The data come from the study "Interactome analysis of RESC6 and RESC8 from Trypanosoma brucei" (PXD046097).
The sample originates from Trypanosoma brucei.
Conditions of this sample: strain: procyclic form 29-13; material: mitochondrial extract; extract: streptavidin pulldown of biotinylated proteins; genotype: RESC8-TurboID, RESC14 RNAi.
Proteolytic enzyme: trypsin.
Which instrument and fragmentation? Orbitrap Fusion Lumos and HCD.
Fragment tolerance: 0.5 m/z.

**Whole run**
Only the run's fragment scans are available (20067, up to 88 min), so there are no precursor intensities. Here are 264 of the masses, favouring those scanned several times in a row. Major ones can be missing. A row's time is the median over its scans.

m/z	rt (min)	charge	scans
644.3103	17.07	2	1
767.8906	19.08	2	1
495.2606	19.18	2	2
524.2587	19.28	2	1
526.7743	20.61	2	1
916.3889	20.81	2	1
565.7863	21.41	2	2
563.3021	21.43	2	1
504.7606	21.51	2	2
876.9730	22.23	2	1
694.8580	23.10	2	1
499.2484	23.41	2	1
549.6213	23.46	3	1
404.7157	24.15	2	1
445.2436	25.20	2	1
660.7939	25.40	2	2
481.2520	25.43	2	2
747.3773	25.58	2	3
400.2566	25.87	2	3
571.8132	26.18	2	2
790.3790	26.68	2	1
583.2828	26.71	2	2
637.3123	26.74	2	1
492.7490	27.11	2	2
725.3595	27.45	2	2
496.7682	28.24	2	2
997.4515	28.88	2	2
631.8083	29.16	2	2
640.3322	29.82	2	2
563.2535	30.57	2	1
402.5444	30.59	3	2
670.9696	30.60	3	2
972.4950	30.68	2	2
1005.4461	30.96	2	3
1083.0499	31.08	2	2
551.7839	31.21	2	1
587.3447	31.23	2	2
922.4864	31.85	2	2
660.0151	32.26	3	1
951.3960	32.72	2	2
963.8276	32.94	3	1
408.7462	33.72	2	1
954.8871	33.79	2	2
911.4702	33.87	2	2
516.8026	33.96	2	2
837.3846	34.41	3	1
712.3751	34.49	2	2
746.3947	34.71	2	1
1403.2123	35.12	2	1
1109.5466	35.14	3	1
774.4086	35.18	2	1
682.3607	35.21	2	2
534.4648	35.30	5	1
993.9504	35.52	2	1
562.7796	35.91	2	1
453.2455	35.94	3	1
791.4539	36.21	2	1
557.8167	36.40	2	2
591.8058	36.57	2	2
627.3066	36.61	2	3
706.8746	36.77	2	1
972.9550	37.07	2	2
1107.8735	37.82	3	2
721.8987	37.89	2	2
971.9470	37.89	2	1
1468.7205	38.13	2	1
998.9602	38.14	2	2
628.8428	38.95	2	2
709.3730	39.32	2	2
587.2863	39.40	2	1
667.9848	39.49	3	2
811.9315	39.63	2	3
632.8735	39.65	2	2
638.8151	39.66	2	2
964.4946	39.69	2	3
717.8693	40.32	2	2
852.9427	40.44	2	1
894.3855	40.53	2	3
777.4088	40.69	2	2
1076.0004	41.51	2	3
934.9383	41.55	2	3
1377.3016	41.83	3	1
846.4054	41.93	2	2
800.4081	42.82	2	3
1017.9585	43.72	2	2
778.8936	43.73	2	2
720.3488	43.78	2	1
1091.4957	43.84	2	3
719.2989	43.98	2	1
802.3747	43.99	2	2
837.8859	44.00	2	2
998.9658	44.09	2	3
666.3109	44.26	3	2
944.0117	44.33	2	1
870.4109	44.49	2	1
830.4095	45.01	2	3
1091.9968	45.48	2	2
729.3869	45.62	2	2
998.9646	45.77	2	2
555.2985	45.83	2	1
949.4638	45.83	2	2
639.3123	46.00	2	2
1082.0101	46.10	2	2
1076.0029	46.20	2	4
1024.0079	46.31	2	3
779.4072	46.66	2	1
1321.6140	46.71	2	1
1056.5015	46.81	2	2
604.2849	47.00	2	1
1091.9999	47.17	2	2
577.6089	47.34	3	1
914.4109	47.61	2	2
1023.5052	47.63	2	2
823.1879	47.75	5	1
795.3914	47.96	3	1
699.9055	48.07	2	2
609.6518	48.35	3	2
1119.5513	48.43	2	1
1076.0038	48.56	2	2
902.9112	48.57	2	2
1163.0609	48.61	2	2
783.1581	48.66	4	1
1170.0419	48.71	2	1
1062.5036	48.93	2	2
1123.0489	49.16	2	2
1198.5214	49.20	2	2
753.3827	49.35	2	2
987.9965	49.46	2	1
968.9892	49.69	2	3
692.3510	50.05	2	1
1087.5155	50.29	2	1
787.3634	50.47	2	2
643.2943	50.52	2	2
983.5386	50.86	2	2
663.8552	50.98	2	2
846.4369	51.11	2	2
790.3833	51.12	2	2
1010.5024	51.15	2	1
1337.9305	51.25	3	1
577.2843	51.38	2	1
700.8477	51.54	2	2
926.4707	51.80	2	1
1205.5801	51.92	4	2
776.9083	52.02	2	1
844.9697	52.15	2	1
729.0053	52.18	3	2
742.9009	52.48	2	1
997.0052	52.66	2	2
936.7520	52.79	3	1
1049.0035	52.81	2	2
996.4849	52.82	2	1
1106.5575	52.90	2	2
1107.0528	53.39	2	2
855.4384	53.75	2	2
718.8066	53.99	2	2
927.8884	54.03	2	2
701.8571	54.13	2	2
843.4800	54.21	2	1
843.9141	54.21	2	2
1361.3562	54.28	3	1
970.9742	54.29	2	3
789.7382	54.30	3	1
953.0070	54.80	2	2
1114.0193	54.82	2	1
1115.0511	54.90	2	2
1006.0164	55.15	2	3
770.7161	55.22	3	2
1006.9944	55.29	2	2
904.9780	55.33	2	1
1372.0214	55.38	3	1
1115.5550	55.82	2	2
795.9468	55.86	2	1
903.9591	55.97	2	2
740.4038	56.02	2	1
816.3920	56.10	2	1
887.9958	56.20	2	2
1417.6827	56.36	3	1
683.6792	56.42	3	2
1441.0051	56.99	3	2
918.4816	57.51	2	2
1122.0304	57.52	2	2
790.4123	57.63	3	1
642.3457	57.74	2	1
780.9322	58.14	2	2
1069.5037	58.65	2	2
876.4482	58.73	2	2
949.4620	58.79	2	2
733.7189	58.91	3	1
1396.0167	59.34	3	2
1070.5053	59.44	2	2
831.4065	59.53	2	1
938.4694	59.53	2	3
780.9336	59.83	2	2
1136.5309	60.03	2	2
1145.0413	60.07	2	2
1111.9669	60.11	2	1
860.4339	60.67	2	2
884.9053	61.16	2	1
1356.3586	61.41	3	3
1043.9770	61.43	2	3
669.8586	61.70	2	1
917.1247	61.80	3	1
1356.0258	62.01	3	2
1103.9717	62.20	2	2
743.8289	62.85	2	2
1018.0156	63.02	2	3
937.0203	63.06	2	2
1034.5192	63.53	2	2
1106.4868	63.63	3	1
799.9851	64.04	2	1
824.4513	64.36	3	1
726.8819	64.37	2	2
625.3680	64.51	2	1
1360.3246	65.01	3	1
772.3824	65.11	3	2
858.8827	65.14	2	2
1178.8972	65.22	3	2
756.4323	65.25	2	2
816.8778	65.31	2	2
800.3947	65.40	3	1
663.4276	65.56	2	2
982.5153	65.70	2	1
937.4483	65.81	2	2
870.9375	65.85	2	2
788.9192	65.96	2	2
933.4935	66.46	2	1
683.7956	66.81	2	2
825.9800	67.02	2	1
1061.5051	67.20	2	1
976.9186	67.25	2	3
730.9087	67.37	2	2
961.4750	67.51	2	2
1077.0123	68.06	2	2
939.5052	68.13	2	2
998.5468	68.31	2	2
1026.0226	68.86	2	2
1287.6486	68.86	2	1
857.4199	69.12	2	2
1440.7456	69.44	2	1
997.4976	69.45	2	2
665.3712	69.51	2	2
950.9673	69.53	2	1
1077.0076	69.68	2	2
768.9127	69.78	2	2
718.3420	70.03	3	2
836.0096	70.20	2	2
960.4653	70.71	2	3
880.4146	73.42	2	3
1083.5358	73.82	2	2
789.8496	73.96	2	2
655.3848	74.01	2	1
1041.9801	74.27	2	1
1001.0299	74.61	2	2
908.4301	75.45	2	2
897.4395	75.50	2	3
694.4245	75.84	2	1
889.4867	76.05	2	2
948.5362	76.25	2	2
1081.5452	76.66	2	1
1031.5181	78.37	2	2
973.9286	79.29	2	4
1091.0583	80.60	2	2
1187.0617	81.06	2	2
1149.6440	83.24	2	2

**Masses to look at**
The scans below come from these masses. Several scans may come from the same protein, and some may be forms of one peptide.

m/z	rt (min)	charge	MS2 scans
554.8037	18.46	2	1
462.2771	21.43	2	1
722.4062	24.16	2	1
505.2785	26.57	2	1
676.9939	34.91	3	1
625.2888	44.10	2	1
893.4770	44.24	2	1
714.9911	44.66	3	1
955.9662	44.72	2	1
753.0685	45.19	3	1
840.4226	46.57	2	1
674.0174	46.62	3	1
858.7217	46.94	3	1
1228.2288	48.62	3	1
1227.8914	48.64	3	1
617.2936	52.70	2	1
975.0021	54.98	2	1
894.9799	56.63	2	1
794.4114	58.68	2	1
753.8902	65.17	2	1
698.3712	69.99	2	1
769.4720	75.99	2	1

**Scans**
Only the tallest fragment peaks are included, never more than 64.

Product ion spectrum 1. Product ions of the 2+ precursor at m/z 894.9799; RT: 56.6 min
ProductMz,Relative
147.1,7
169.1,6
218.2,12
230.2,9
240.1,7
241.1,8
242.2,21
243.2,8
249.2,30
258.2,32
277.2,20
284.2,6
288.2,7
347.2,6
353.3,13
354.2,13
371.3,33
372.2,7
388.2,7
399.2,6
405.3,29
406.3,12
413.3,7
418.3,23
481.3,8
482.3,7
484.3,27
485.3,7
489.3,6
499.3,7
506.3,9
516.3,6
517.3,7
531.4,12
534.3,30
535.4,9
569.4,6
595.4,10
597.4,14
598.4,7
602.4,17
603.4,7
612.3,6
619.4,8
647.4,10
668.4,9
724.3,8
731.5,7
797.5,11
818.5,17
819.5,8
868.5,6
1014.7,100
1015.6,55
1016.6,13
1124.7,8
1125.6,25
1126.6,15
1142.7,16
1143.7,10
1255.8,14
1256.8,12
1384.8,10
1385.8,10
Sequence: YLQELQPVSEAIAEAK
Estimated probability: 0.99
Marked peaks:
y1: 147.1
y2: 218.2
a2: 249.2
b2: 277.2
y3: 347.2
b3-NH3: 388.2
b3: 405.3
y4: 418.3
a4: 506.3
b4-H2O: 516.3
b4-NH3: 517.3
y5: 531.4
b4: 534.3
b4 iso1: 535.4
y6: 602.4
y6 iso1: 603.4
a5: 619.4
b5: 647.4
y7: 731.5
y8: 818.5
y8 iso1: 819.5
y10: 1014.7
y10 iso1: 1015.6
y11-H2O: 1124.7
y11-NH3: 1125.6
y11-NH3 iso1: 1126.6
y11: 1142.7
y11 iso1: 1143.7
y12: 1255.8
y12 iso1: 1256.8
y13: 1384.8
y13 iso1: 1385.8

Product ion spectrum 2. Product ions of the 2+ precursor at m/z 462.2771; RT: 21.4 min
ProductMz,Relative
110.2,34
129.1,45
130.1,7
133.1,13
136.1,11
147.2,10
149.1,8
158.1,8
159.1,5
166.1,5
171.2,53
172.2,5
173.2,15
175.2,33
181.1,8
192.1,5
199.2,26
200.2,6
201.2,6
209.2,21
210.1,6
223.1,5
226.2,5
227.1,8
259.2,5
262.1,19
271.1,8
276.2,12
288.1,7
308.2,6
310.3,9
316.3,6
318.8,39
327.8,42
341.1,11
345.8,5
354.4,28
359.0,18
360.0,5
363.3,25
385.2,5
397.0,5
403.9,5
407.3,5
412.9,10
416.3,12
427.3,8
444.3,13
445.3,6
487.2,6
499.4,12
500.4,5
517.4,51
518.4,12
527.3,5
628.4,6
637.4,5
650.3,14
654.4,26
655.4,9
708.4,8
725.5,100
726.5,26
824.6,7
Sequence: VVAHTQLR
Estimated probability: 0.99
Marked peaks:
immonium H: 110.2
y1-NH3: 158.1
a2: 171.2
y1: 175.2
b2-H2O: 181.1
b2: 199.2
y4^2: 259.2
y2-NH3: 271.1
y2: 288.1
b6^2 or y5-H2O^2: 318.8
y5^2: 327.8
y6-H2O^2: 354.4
y6^2: 363.3
b4: 407.3
y7^2: 412.9
y3: 416.3
y4-H2O: 499.4
y4: 517.4
y4 iso1: 518.4
y5-NH3: 637.4
y5: 654.4
y5 iso1: 655.4
y6-NH3: 708.4
y6: 725.5
y6 iso1: 726.5
y7: 824.6

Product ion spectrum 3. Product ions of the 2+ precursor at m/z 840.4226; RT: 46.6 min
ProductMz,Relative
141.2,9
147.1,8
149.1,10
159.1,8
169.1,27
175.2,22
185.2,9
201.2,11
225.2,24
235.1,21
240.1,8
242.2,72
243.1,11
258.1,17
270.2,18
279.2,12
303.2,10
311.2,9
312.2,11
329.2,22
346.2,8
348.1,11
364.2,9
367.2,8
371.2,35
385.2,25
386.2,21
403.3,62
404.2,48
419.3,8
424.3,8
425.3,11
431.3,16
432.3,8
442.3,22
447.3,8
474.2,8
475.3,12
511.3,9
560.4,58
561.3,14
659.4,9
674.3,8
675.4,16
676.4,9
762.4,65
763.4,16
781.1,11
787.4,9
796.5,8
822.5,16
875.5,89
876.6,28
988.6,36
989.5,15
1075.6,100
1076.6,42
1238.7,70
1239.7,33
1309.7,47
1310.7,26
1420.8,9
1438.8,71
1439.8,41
Sequence: LQEAYSILSDEQQR
Estimated probability: 0.99
Marked peaks:
y1: 175.2
b2-NH3: 225.2
b2: 242.2
y2: 303.2
b3: 371.2
b4-H2O: 424.3
b4-NH3: 425.3
y3: 431.3
b4: 442.3
y4: 560.4
y4 iso1: 561.3
b6-H2O: 674.3
y5 or b6-NH3: 675.4
y6: 762.4
y6 iso1: 763.4
b7-H2O: 787.4
y7: 875.5
y7 iso1: 876.6
y8: 988.6
y8 iso1: 989.5
y9: 1075.6
y9 iso1: 1076.6
y10: 1238.7
y10 iso1: 1239.7
y11: 1309.7
y11 iso1: 1310.7
y12-H2O: 1420.8
y12: 1438.8
y12 iso1: 1439.8

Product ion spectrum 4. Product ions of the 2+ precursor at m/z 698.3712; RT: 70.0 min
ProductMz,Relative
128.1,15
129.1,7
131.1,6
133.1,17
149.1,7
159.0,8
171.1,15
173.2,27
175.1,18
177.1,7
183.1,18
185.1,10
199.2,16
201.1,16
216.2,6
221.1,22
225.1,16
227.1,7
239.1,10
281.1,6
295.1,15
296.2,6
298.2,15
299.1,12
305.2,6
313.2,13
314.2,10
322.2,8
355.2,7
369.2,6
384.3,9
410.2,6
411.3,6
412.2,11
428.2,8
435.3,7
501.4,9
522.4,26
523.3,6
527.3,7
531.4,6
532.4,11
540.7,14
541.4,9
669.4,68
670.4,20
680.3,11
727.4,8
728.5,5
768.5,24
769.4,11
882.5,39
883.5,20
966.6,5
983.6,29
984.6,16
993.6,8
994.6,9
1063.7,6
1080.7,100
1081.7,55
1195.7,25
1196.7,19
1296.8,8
Sequence: VTDPTNVFSLFR
Estimated probability: 0.99
Marked peaks:
a2: 173.2
y1: 175.1
b2-H2O: 183.1
b2: 201.1
b3-H2O: 298.2
y2-NH3: 305.2
y2: 322.2
y3: 435.3
y4: 522.4
y4 iso1: 523.3
y5: 669.4
y5 iso1: 670.4
b7: 727.4
y6: 768.5
y6 iso1: 769.4
y7: 882.5
y7 iso1: 883.5
y8-NH3: 966.6
y8: 983.6
y8 iso1: 984.6
y9-NH3: 1063.7
y9: 1080.7
y9 iso1: 1081.7
y10: 1195.7
y10 iso1: 1196.7
y11: 1296.8

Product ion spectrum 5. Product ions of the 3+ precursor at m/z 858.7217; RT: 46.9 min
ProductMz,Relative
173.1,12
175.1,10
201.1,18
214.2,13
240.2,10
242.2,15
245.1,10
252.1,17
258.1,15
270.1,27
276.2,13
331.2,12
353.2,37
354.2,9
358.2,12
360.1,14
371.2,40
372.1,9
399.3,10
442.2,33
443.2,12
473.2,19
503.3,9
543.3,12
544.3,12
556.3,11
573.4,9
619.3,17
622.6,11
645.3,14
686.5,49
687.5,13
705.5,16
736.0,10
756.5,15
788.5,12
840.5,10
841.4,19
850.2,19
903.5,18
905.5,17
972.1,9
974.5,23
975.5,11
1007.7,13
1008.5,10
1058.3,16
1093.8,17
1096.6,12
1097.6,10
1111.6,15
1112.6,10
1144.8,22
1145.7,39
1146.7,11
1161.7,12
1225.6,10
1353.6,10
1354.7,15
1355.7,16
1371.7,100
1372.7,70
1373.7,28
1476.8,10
Sequence: [Acetyl]-ASSTATADDELVPYHAFHNNDEK
Estimated probability: 0.99
Marked peaks:
a2: 173.1
b2: 201.1
b3-H2O: 270.1
y2: 276.2
b4-H2O: 371.2
b4-H2O iso1: 372.1
b5-H2O: 442.2
b5-H2O iso1: 443.2
b6-H2O: 543.3
y9^2: 556.3
y5: 619.3
y11^2: 686.5
y12^2: 736.0
y6: 756.5
y7: 903.5
y15-H2O^2: 905.5
y16^2: 972.1
y8: 974.5
y8 iso1: 975.5
y17^2: 1007.7
y18^2: 1058.3
y19^2: 1093.8
y9: 1111.6
y9 iso1: 1112.6
y11-H2O: 1353.6
y11: 1371.7
y11 iso1: 1372.7

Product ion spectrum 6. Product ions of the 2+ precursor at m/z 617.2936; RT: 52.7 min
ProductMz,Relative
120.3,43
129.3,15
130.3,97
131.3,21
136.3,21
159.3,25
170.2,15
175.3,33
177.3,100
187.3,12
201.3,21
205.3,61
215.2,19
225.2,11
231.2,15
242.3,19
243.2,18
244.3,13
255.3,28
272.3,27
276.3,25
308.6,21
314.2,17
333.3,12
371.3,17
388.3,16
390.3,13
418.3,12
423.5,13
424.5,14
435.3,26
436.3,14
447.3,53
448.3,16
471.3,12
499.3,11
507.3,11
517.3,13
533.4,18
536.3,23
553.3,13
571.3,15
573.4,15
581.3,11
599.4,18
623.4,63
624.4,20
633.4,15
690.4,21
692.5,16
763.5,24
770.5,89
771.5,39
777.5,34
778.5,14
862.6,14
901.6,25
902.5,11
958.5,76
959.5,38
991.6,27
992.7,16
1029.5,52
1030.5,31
Sequence: GFAGMFSTYPR
Estimated probability: 0.99
Marked peaks:
immonium F: 120.3
immonium Y: 136.3
y1: 175.3
a2: 177.3
b2: 205.3
y2-NH3: 255.3
y2: 272.3
b3: 276.3
b4: 333.3
y3-NH3: 418.3
y3: 435.3
y4: 536.3
y5: 623.4
y5 iso1: 624.4
y6: 770.5
y6 iso1: 771.5
y7: 901.6
y7 iso1: 902.5
y8: 958.5
y8 iso1: 959.5
y9: 1029.5
y9 iso1: 1030.5

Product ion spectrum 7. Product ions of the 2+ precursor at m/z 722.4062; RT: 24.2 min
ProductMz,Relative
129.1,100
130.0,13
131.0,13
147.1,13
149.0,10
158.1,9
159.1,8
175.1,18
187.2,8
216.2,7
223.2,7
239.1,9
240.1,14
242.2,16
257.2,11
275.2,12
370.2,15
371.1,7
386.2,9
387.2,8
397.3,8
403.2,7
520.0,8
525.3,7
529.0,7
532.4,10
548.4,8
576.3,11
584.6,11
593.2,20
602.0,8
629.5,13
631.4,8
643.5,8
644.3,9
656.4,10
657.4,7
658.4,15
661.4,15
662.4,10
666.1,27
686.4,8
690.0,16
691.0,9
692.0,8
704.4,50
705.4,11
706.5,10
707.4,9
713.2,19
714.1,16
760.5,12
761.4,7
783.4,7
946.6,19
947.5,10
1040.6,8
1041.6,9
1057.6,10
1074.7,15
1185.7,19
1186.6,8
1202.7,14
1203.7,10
Sequence: IKQQWVEEQKK
Estimated probability: 0.99
Marked peaks:
y1-H2O: 129.1
y1: 147.1
b2: 242.2
y2-H2O: 257.2
y2: 275.2
b3: 370.2
y8-H2O^2: 529.0
y4: 532.4
y9^2: 602.0
y5-H2O: 643.5
y5: 661.4
y10^2: 666.1
y6: 760.5
y6 iso1: 761.4
y7: 946.6
y7 iso1: 947.5
b8: 1041.6
y8-NH3: 1057.6
y8: 1074.7
y9: 1202.7
y9 iso1: 1203.7

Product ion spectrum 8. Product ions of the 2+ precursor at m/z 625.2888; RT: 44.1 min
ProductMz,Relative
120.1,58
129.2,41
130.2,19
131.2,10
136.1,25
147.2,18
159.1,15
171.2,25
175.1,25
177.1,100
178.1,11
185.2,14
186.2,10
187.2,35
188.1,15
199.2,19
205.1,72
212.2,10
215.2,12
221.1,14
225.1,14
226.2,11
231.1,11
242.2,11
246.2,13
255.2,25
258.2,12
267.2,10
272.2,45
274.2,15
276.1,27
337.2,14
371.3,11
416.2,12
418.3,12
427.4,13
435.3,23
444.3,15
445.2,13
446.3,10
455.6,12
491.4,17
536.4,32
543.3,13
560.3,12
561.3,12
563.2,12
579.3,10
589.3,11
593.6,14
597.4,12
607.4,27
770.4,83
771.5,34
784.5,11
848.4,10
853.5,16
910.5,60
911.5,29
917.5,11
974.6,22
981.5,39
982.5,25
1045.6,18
Against scan 6, this peptide measures about 15.99 Da heavier. Recurring here: that scan's b2, b3, y1, y2, y3, y4 and y6. Shifted by that mass: that scan's y7 to 917.5, y8 to 974.6, y9 to 1045.6.
Sequence: GFAGM[Oxidation]FSTYPR
Estimated probability: 0.99
Marked peaks:
immonium F: 120.1
immonium Y: 136.1
y1: 175.1
a2: 177.1
b2-H2O: 187.2
b2: 205.1
y2-NH3: 255.2
b3-H2O: 258.2
y2: 272.2
b3: 276.1
y3-NH3: 418.3
y3: 435.3
y4: 536.4
y6: 770.4
y6 iso1: 771.5
y7: 917.5
y8: 974.6
y9: 1045.6

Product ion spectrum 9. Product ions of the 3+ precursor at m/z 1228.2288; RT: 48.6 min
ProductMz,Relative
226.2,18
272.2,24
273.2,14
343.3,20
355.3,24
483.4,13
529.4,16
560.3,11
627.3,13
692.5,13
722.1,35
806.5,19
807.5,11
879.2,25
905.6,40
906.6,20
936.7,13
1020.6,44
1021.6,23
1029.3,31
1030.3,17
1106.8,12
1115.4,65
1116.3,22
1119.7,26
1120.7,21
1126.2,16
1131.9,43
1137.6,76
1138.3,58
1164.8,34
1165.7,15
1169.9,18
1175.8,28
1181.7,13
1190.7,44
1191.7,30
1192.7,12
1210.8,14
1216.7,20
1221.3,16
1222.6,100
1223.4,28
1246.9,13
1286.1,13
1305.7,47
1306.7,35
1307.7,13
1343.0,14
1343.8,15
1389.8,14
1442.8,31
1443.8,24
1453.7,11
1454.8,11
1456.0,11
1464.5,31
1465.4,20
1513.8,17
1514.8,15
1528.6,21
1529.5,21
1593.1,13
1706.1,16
Sequence: SANPQEKNENELVGDNADN[Deamidated]EAHDAVDVNYWAPR
Estimated probability: 0.40
Alternative assignments: SANPQEKNENELVGDN[Deamidated]ADNEAHDAVDVNYWAPR [0.35]; anything else [0.25]
These differ only in where the modification sits.
Marked peaks for the first candidate:
y2: 272.2
y3: 343.3
y4: 529.4
y9^2: 560.3
b6: 627.3
y5: 692.5
y12^2: 722.1
y6: 806.5
y6 iso1: 807.5
y7: 905.6
y7 iso1: 906.6
y8: 1020.6
y8 iso1: 1021.6
y18^2: 1029.3
y20-H2O^2: 1106.8
y20^2: 1115.4
y9: 1119.7
y9 iso1: 1120.7
y21^2: 1164.8
y31^3: 1175.8
y10: 1190.7
y10 iso1: 1191.7
precursor-H2O^3: 1222.6
y23^2: 1286.1
y11: 1305.7
y11 iso1: 1306.7
b26^2: 1389.8
y12: 1442.8
y12 iso1: 1443.8
b13: 1453.7
b13 iso1: 1454.8
y26^2: 1464.5
y13: 1513.8
y13 iso1: 1514.8
y27^2: 1528.6
y28^2: 1593.1
y30^2: 1706.1

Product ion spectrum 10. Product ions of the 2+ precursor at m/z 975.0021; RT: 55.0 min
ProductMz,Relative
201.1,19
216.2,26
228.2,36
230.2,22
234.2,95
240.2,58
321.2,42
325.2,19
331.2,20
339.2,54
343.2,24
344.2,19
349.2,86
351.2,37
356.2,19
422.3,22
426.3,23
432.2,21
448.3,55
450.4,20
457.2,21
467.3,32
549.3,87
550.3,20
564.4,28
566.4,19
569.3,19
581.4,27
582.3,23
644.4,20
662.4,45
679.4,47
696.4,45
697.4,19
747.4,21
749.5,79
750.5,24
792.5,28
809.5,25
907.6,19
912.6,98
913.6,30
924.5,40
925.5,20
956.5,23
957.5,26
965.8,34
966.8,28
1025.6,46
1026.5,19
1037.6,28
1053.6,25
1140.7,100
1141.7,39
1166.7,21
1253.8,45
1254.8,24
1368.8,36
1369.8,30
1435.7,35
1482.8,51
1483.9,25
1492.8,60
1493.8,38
Sequence: VQQQPVVVFDM[Oxidation]GSNKTR
Estimated probability: 0.90
Marked peaks:
b2: 228.2
b3-NH3: 339.2
b3: 356.2
b4-NH3: 467.3
b5-NH3: 564.4
b5: 581.4
y6-H2O: 644.4
y6: 662.4
y7-NH3: 792.5
y7: 809.5
y8: 924.5
y8 iso1: 925.5
precursor-H2O^2: 965.8
b9: 1025.6
b9 iso1: 1026.5
y9-H2O: 1053.6
b10: 1140.7
b10 iso1: 1141.7
y12: 1368.8
y12 iso1: 1369.8

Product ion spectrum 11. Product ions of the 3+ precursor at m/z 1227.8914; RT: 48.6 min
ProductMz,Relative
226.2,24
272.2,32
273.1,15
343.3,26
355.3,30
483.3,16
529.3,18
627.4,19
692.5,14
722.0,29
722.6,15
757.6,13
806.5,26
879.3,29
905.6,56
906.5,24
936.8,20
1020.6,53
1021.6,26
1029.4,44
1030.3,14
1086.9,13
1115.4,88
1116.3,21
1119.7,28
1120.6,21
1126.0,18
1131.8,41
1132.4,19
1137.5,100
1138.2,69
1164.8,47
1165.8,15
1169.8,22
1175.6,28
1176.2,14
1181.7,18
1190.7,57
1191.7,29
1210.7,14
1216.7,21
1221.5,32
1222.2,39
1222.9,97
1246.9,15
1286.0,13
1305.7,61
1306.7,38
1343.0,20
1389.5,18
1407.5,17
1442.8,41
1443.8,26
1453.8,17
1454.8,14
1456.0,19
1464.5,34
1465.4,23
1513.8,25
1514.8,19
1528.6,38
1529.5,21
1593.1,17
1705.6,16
Sequence: SANPQEKNENELVGDNADNEAHDAVDVNYWAPR
Estimated probability: 0.99
Marked peaks:
y2: 272.2
y3: 343.3
y4: 529.3
b6: 627.4
y5: 692.5
y12^2: 722.0
y13^2: 757.6
y6: 806.5
y15^2: 879.3
y7: 905.6
y7 iso1: 906.5
y16^2: 936.8
y8 or b19^2: 1020.6
y18^2: 1029.4
y19^2: 1086.9
y20^2: 1115.4
y9: 1119.7
y30^3 or b31^3: 1137.5
y21^2: 1164.8
y31^3: 1175.6
y10: 1190.7
y10 iso1: 1191.7
y22^2: 1221.5
precursor-H2O^3: 1222.2
b23^2: 1246.9
y23^2: 1286.0
y11: 1305.7
y11 iso1: 1306.7
y24^2: 1343.0
b26^2: 1389.5
y25^2: 1407.5
y12: 1442.8
y12 iso1: 1443.8
b13: 1453.8
b13 iso1: 1454.8
y26^2: 1464.5
y13: 1513.8
y13 iso1: 1514.8
y27^2: 1528.6
y28^2: 1593.1
y30^2 or b31^2: 1705.6

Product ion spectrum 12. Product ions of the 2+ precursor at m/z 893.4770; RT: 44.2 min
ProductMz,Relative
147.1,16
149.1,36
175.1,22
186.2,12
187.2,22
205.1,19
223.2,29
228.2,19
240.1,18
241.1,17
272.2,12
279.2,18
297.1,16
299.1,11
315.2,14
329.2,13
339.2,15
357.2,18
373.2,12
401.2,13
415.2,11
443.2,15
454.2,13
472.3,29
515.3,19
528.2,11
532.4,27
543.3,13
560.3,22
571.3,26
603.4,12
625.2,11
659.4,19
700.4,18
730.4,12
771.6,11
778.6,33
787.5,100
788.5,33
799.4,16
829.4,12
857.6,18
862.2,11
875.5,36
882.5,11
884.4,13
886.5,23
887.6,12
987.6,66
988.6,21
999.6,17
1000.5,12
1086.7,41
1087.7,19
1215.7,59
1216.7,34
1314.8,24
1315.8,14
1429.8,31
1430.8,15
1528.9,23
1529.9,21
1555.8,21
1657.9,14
Sequence: KEVDVEVTVPSAPPYR
Estimated probability: 0.99
Marked peaks:
y1: 175.1
b2-H2O: 240.1
a3: 329.2
b3-H2O: 339.2
b3: 357.2
b4-H2O: 454.2
b4: 472.3
y4-NH3: 515.3
y4: 532.4
a5: 543.3
b5: 571.3
y5: 603.4
b6: 700.4
a7: 771.6
y7: 787.5
y7 iso1: 788.5
b7: 799.4
b8-H2O: 882.5
precursor-H2O^2: 884.4
y8: 886.5
y8 iso1: 887.6
y9: 987.6
y9 iso1: 988.6
b9: 999.6
b9 iso1: 1000.5
y10: 1086.7
y10 iso1: 1087.7
y11: 1215.7
y11 iso1: 1216.7
y12: 1314.8
y12 iso1: 1315.8
y13: 1429.8
y14: 1528.9
y14 iso1: 1529.9
y15: 1657.9

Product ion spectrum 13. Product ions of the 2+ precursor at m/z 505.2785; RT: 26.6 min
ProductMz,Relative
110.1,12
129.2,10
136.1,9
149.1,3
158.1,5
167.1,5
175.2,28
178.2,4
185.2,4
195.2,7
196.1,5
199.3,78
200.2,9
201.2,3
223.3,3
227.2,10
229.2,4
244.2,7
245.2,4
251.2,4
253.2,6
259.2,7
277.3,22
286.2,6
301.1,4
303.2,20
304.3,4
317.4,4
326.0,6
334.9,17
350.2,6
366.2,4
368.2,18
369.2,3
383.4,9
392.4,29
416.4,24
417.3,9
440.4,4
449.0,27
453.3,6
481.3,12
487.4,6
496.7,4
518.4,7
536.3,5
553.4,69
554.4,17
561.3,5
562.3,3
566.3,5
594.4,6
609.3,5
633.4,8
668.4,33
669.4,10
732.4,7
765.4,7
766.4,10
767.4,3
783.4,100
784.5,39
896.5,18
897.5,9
Sequence: LIDDHIQR
Estimated probability: 0.99
Marked peaks:
immonium H: 110.1
y1-NH3: 158.1
y1: 175.2
a2: 199.3
b2: 227.2
y4^2: 277.3
y2-NH3: 286.2
y2: 303.2
y5^2: 334.9
y6-H2O^2: 383.4
y6^2: 392.4
y3: 416.4
y3 iso1: 417.3
y7^2: 449.0
y4-NH3: 536.3
y4: 553.4
y4 iso1: 554.4
a5: 566.3
b5: 594.4
y5: 668.4
y5 iso1: 669.4
y6-H2O: 765.4
y6-NH3: 766.4
y6-NH3 iso1: 767.4
y6: 783.4
y6 iso1: 784.5
y7: 896.5
y7 iso1: 897.5

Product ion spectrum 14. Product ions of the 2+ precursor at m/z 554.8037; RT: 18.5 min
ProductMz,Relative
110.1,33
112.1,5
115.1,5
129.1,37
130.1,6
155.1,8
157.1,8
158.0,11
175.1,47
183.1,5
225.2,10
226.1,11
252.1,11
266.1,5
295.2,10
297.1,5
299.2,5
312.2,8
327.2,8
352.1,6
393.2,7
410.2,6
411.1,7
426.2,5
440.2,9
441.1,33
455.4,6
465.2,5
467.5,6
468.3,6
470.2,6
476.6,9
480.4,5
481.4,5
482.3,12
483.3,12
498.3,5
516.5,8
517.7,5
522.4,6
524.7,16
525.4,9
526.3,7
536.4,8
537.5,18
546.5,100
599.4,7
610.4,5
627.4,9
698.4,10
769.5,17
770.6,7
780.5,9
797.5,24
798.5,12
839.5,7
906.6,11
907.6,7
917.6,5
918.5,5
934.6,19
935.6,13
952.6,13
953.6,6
Sequence: RLNNEAVHR
Estimated probability: 0.99
Marked peaks:
immonium H: 110.1
a1: 129.1
y1-H2O: 157.1
y1: 175.1
b2-H2O: 252.1
y2-NH3: 295.2
y2: 312.2
y4-NH3: 465.2
b4-H2O: 480.4
y4: 482.3
b4: 498.3
a5: 599.4
b5-NH3: 610.4
b5: 627.4
b6: 698.4
a7: 769.5
b7-NH3: 780.5
b7: 797.5
b7 iso1: 798.5
y7: 839.5
b8-NH3: 917.6
b8: 934.6
y8: 952.6
y8 iso1: 953.6

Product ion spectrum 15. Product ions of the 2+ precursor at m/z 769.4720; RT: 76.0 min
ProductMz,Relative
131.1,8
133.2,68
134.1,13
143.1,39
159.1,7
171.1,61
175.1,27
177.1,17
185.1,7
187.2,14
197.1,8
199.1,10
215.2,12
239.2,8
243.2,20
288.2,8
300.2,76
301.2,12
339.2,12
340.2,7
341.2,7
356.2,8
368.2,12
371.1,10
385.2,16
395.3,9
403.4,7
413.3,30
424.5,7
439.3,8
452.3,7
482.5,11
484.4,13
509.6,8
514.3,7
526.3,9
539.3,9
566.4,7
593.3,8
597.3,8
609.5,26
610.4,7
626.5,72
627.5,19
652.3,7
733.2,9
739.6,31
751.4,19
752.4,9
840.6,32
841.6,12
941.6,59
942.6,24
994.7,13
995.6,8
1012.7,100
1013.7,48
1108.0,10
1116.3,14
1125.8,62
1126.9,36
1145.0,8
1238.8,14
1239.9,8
Sequence: GLEIIATTLPQLIR
Estimated probability: 0.99
Marked peaks:
a2: 143.1
b2: 171.1
y1: 175.1
y2: 288.2
b3: 300.2
a4: 385.2
b4-H2O: 395.3
b4: 413.3
b5: 526.3
b6: 597.3
y5-NH3: 609.5
y5-NH3 iso1: 610.4
y5: 626.5
y5 iso1: 627.5
y6: 739.6
y7: 840.6
y7 iso1: 841.6
y8: 941.6
y8 iso1: 942.6
y9-H2O: 994.7
y9-H2O iso1: 995.6
y9: 1012.7
y9 iso1: 1013.7
y10: 1125.8
y10 iso1: 1126.9
y11: 1238.8
y11 iso1: 1239.9

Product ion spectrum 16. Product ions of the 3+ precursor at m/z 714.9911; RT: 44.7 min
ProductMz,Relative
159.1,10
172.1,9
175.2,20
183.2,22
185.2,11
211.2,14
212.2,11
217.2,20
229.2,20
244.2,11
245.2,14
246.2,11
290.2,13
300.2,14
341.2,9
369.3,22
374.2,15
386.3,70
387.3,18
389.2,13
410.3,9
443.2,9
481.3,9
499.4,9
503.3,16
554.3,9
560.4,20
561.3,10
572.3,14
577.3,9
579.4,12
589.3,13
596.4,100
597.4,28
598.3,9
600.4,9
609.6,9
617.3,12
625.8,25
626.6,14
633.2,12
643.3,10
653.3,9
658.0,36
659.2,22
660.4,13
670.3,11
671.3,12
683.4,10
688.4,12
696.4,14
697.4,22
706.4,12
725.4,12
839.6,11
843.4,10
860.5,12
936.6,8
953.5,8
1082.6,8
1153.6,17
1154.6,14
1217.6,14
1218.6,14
Sequence: NGGAC[Carbamidomethyl]EVPFEENNEPIPNR
Estimated probability: 0.99
Marked peaks:
b2: 172.1
y1: 175.2
b3: 229.2
b4: 300.2
y3-NH3: 369.3
y3: 386.3
y3 iso1: 387.3
b5-NH3: 443.2
y4-H2O: 481.3
y4: 499.4
b6-NH3: 572.3
y5-NH3: 579.4
b6: 589.3
y5: 596.4
y5 iso1: 597.4
b7-H2O: 670.3
b7: 688.4
y6: 725.4
y7: 839.6
y8-NH3: 936.6
y8: 953.5
y9: 1082.6

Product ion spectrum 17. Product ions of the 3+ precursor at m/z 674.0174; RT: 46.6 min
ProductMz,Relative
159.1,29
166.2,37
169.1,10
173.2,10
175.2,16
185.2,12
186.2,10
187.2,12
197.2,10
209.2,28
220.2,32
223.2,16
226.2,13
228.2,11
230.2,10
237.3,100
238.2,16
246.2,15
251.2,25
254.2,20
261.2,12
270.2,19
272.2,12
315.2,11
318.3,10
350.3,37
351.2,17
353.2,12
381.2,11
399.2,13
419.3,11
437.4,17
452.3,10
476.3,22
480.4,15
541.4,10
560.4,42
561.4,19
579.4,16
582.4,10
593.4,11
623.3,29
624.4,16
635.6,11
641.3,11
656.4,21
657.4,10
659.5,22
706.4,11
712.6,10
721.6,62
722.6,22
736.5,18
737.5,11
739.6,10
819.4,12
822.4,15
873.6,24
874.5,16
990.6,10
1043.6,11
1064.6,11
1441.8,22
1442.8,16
Sequence: VHLTGAPGDEGIHLFGTGNK
Estimated probability: 0.99
Marked peaks:
a2: 209.2
b4^2: 226.2
b2: 237.3
y2: 261.2
y3: 318.3
b3: 350.3
y4: 419.3
y8^2: 437.4
y5: 476.3
a5 or b10-H2O^2: 480.4
b6: 579.4
y6: 623.3
y19^3: 641.3
y14-H2O^2: 712.6
y14^2: 721.6
y7: 736.5
y7 iso1: 737.5
y8: 873.6
y8 iso1: 874.5
y10: 1043.6
y14: 1441.8
y14 iso1: 1442.8

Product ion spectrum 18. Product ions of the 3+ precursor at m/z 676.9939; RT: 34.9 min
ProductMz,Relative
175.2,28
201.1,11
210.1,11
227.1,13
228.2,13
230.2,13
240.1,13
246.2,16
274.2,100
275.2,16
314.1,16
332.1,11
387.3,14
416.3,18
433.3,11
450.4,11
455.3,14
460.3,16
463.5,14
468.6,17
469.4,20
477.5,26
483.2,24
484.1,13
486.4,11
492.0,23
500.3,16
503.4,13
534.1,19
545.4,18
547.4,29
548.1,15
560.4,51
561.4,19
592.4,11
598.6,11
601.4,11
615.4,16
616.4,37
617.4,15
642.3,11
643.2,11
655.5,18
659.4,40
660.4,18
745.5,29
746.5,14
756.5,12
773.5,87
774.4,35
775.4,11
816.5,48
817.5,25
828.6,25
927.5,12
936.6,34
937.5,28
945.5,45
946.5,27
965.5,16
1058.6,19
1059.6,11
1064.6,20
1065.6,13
Sequence: [Acetyl]-SDEKINVHQYPSEADVR
Estimated probability: 0.98
Marked peaks:
y1: 175.2
b2-H2O: 227.1
y2: 274.2
y7^2: 387.3
y4: 460.3
b8^2: 483.2
b9^2: 547.4
y10^2: 601.4
b5: 615.4
y6-NH3: 659.4
y6-NH3 iso1: 660.4
y7: 773.5
y7 iso1: 774.4
b7 or y14^2: 828.6
y8: 936.6
b8: 965.5
y9: 1064.6
y9 iso1: 1065.6

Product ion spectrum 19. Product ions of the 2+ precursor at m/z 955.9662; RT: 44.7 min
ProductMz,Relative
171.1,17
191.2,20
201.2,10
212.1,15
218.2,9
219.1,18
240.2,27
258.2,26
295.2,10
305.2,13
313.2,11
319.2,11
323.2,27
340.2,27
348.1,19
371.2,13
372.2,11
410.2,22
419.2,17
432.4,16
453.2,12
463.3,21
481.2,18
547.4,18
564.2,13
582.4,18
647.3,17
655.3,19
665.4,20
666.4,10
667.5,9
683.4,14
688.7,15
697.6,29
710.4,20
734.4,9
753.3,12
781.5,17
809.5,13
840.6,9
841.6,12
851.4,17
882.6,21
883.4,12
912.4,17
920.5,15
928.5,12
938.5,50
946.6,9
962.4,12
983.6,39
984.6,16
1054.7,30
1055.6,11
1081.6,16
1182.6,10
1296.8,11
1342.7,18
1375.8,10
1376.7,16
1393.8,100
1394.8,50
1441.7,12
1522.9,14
Sequence: AVSMEPNQATTAYDLTAK
Estimated probability: 0.99
Marked peaks:
b2: 171.1
y2-NH3: 201.2
y2: 218.2
b3-H2O: 240.2
b3: 258.2
y3: 319.2
b4-H2O: 371.2
y4: 432.4
y5: 547.4
y13^2: 697.6
y6: 710.4
y7: 781.5
y8: 882.6
y8 iso1: 883.4
y17^2: 920.5
b9: 928.5
y9: 983.6
y9 iso1: 984.6
y10: 1054.7
y10 iso1: 1055.6
y11: 1182.6
y12: 1296.8
y13-H2O: 1375.8
y13-NH3: 1376.7
y13: 1393.8
y13 iso1: 1394.8
y14: 1522.9

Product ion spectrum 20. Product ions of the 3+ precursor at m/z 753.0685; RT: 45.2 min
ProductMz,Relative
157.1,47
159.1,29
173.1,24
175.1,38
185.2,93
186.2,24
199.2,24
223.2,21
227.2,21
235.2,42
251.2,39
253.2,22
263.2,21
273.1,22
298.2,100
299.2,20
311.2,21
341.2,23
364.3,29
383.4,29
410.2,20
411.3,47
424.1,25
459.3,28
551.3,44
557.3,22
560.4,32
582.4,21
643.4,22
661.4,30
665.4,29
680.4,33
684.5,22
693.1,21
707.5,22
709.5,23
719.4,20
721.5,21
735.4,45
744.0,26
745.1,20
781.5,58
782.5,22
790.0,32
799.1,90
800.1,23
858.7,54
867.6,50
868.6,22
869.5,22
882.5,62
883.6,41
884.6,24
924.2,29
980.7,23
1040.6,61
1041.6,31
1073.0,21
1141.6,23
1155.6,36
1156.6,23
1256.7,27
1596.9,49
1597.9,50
Sequence: LALILHPDKTDGTTTEQFTR
Estimated probability: 0.99
Marked peaks:
y1-H2O or a2: 157.1
y1: 175.1
b2: 185.2
b3: 298.2
a4: 383.4
b4: 411.3
b13^3: 459.3
y4: 551.3
b6-H2O: 643.4
b6 or b18^3: 661.4
y5: 680.4
y12^2: 693.1
y6: 781.5
y6 iso1: 782.5
y14^2: 799.1
y15^2: 867.6
y7: 882.5
y7 iso1: 883.6
y16^2: 924.2
y17^2: 980.7
y9: 1040.6
y9 iso1: 1041.6
y19^2: 1073.0
y10: 1155.6
y10 iso1: 1156.6
y11: 1256.7
y14: 1596.9
y14 iso1: 1597.9

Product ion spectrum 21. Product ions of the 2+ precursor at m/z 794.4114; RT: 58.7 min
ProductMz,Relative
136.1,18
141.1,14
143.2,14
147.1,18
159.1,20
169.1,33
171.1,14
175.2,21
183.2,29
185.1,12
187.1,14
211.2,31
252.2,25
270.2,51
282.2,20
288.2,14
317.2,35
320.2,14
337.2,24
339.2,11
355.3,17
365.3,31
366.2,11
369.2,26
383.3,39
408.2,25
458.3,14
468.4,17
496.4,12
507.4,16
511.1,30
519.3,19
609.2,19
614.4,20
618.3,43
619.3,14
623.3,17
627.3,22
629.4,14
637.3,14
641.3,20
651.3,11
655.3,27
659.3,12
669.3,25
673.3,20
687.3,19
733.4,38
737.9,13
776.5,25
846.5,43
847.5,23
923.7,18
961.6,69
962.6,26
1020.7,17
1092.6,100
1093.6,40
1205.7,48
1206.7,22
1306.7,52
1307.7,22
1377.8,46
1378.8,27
Sequence: LPATLMDLDVSDAAR
Estimated probability: 0.99
Marked peaks:
y1: 175.2
a2: 183.2
b2: 211.2
b3: 282.2
y3: 317.2
a4: 355.3
b4-H2O: 365.3
b4: 383.3
a5: 468.4
b5: 496.4
y5: 519.3
y6: 618.3
y6 iso1: 619.3
b6: 627.3
y7: 733.4
y14^2: 737.9
y8: 846.5
y8 iso1: 847.5
y9: 961.6
y9 iso1: 962.6
y10: 1092.6
y10 iso1: 1093.6
y11: 1205.7
y11 iso1: 1206.7
y12: 1306.7
y12 iso1: 1307.7
y13: 1377.8
y13 iso1: 1378.8

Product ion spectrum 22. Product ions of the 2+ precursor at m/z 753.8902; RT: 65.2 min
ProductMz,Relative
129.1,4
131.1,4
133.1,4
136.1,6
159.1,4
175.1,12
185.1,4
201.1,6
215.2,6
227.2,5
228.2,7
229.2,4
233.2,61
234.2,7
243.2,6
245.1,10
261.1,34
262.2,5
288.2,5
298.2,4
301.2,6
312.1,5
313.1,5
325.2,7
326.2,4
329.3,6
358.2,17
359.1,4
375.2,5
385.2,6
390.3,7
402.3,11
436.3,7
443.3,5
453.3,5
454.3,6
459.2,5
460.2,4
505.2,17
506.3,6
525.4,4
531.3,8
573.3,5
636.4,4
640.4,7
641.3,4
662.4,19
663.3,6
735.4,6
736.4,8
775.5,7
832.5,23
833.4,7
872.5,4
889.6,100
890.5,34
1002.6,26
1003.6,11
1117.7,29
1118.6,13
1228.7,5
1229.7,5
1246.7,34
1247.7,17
Sequence: FLEDIGGIMENIR
Estimated probability: 0.99
Marked peaks:
y1: 175.1
a2: 233.2
b2-H2O: 243.2
b2: 261.1
y2: 288.2
y3-NH3: 385.2
b3: 390.3
y3: 402.3
b4: 505.2
b4 iso1: 506.3
y4: 531.3
y5: 662.4
y5 iso1: 663.3
y6: 775.5
y7: 832.5
y7 iso1: 833.4
y8-NH3: 872.5
y8: 889.6
y8 iso1: 890.5
y9: 1002.6
y9 iso1: 1003.6
y10: 1117.7
y10 iso1: 1118.6
y11-H2O: 1228.7
y11: 1246.7
y11 iso1: 1247.7

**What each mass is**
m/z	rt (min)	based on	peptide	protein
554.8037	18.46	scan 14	RLNNEAVHR	IQ calmodulin-binding protein (Q4FKC2)
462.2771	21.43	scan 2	VVAHTQLR	Ribosomal protein L3, putative (Q581Q2)
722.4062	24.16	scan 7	IKQQWVEEQKK	IQ calmodulin-binding protein (Q4FKC2)
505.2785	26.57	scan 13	LIDDHIQR	IQ calmodulin-binding protein (Q4FKC2)
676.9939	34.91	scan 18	[Acetyl]-SDEKINVHQYPSEADVR	AQP1
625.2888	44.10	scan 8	GFAGM[Oxidation]FSTYPR	AQP1
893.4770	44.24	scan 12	KEVDVEVTVPSAPPYR	IQ calmodulin-binding protein (Q4FKC2)
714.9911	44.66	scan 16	NGGAC[Carbamidomethyl]EVPFEENNEPIPNR	AQP1
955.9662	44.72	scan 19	AVSMEPNQATTAYDLTAK	Ribosomal protein L3, putative (Q581Q2)
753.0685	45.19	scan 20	LALILHPDKTDGTTTEQFTR	Chaperone protein DNAJ, putative (Q38EE7)
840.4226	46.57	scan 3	LQEAYSILSDEQQR	Chaperone protein DNAJ, putative (Q38EE7)
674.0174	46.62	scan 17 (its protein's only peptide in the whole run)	VHLTGAPGDEGIHLFGTGNK	Tb08.30P3.230 (rests on one peptide)
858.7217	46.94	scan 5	[Acetyl]-ASSTATADDELVPYHAFHNNDEK	IQ calmodulin-binding protein (Q4FKC2)
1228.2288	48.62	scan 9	SANPQEKNENELVGDNADN[Deamidated]EAHDAVDVNYWAPR (only a guess)	AQP1, if the peptide is right
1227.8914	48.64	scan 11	SANPQEKNENELVGDNADNEAHDAVDVNYWAPR	AQP1
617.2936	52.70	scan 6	GFAGMFSTYPR	AQP1
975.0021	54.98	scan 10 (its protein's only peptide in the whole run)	VQQQPVVVFDM[Oxidation]GSNKTR	Actin-like protein, putative (Q383R8) (rests on one peptide)
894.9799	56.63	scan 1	YLQELQPVSEAIAEAK	Nuclear segregation protein (Q388I7)
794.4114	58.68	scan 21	LPATLMDLDVSDAAR	Leucine-rich repeat protein (LRRP), putative (Q382S6)
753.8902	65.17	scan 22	FLEDIGGIMENIR	Nuclear segregation protein (Q388I7)
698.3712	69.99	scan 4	VTDPTNVFSLFR	Leucine-rich repeat protein (LRRP), putative (Q382S6)
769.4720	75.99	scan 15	GLEIIATTLPQLIR	Leucine-rich repeat protein (LRRP), putative (Q382S6)

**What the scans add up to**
- Scans 1 and 22: 2 peptides of Nuclear segregation protein (Tb10.61.2670, Q388I7). These scans cover residues 168-183 and 415-427 of its 479 residues.
- Scans 2 and 19: 2 peptides of Ribosomal protein L3, putative (Tb04.2L9.1330, Q581Q2). These scans cover residues 213-220 and 344-361 of its 480 residues.
- Scans 3 and 20: 2 peptides of Chaperone protein DNAJ, putative (Tb09.211.0140, Q38EE7). These scans cover residues 32-65 of its 430 residues.
- Scans 4, 15 and 21: 3 peptides of Leucine-rich repeat protein (LRRP), putative (Tb11.01.4390, Q382S6). These scans cover residues 117-128, 345-359 and 364-377 of its 644 residues.
- Scans 5, 7, 12, 13 and 14: 5 peptides of IQ calmodulin-binding protein (Tb11.1220, Q4FKC2). These scans cover residues 2-24, 85-93, 122-132 and 404-427 of its 485 residues.
- Scans 6, 8, 11, 16 and 18: 4 peptides of Aquaglyceroporin-1 (AQP1, Q6ZXT4). These scans cover residues 2-18, 24-75 and 198-208 of its 321 residues. Scan 9 may belong here too.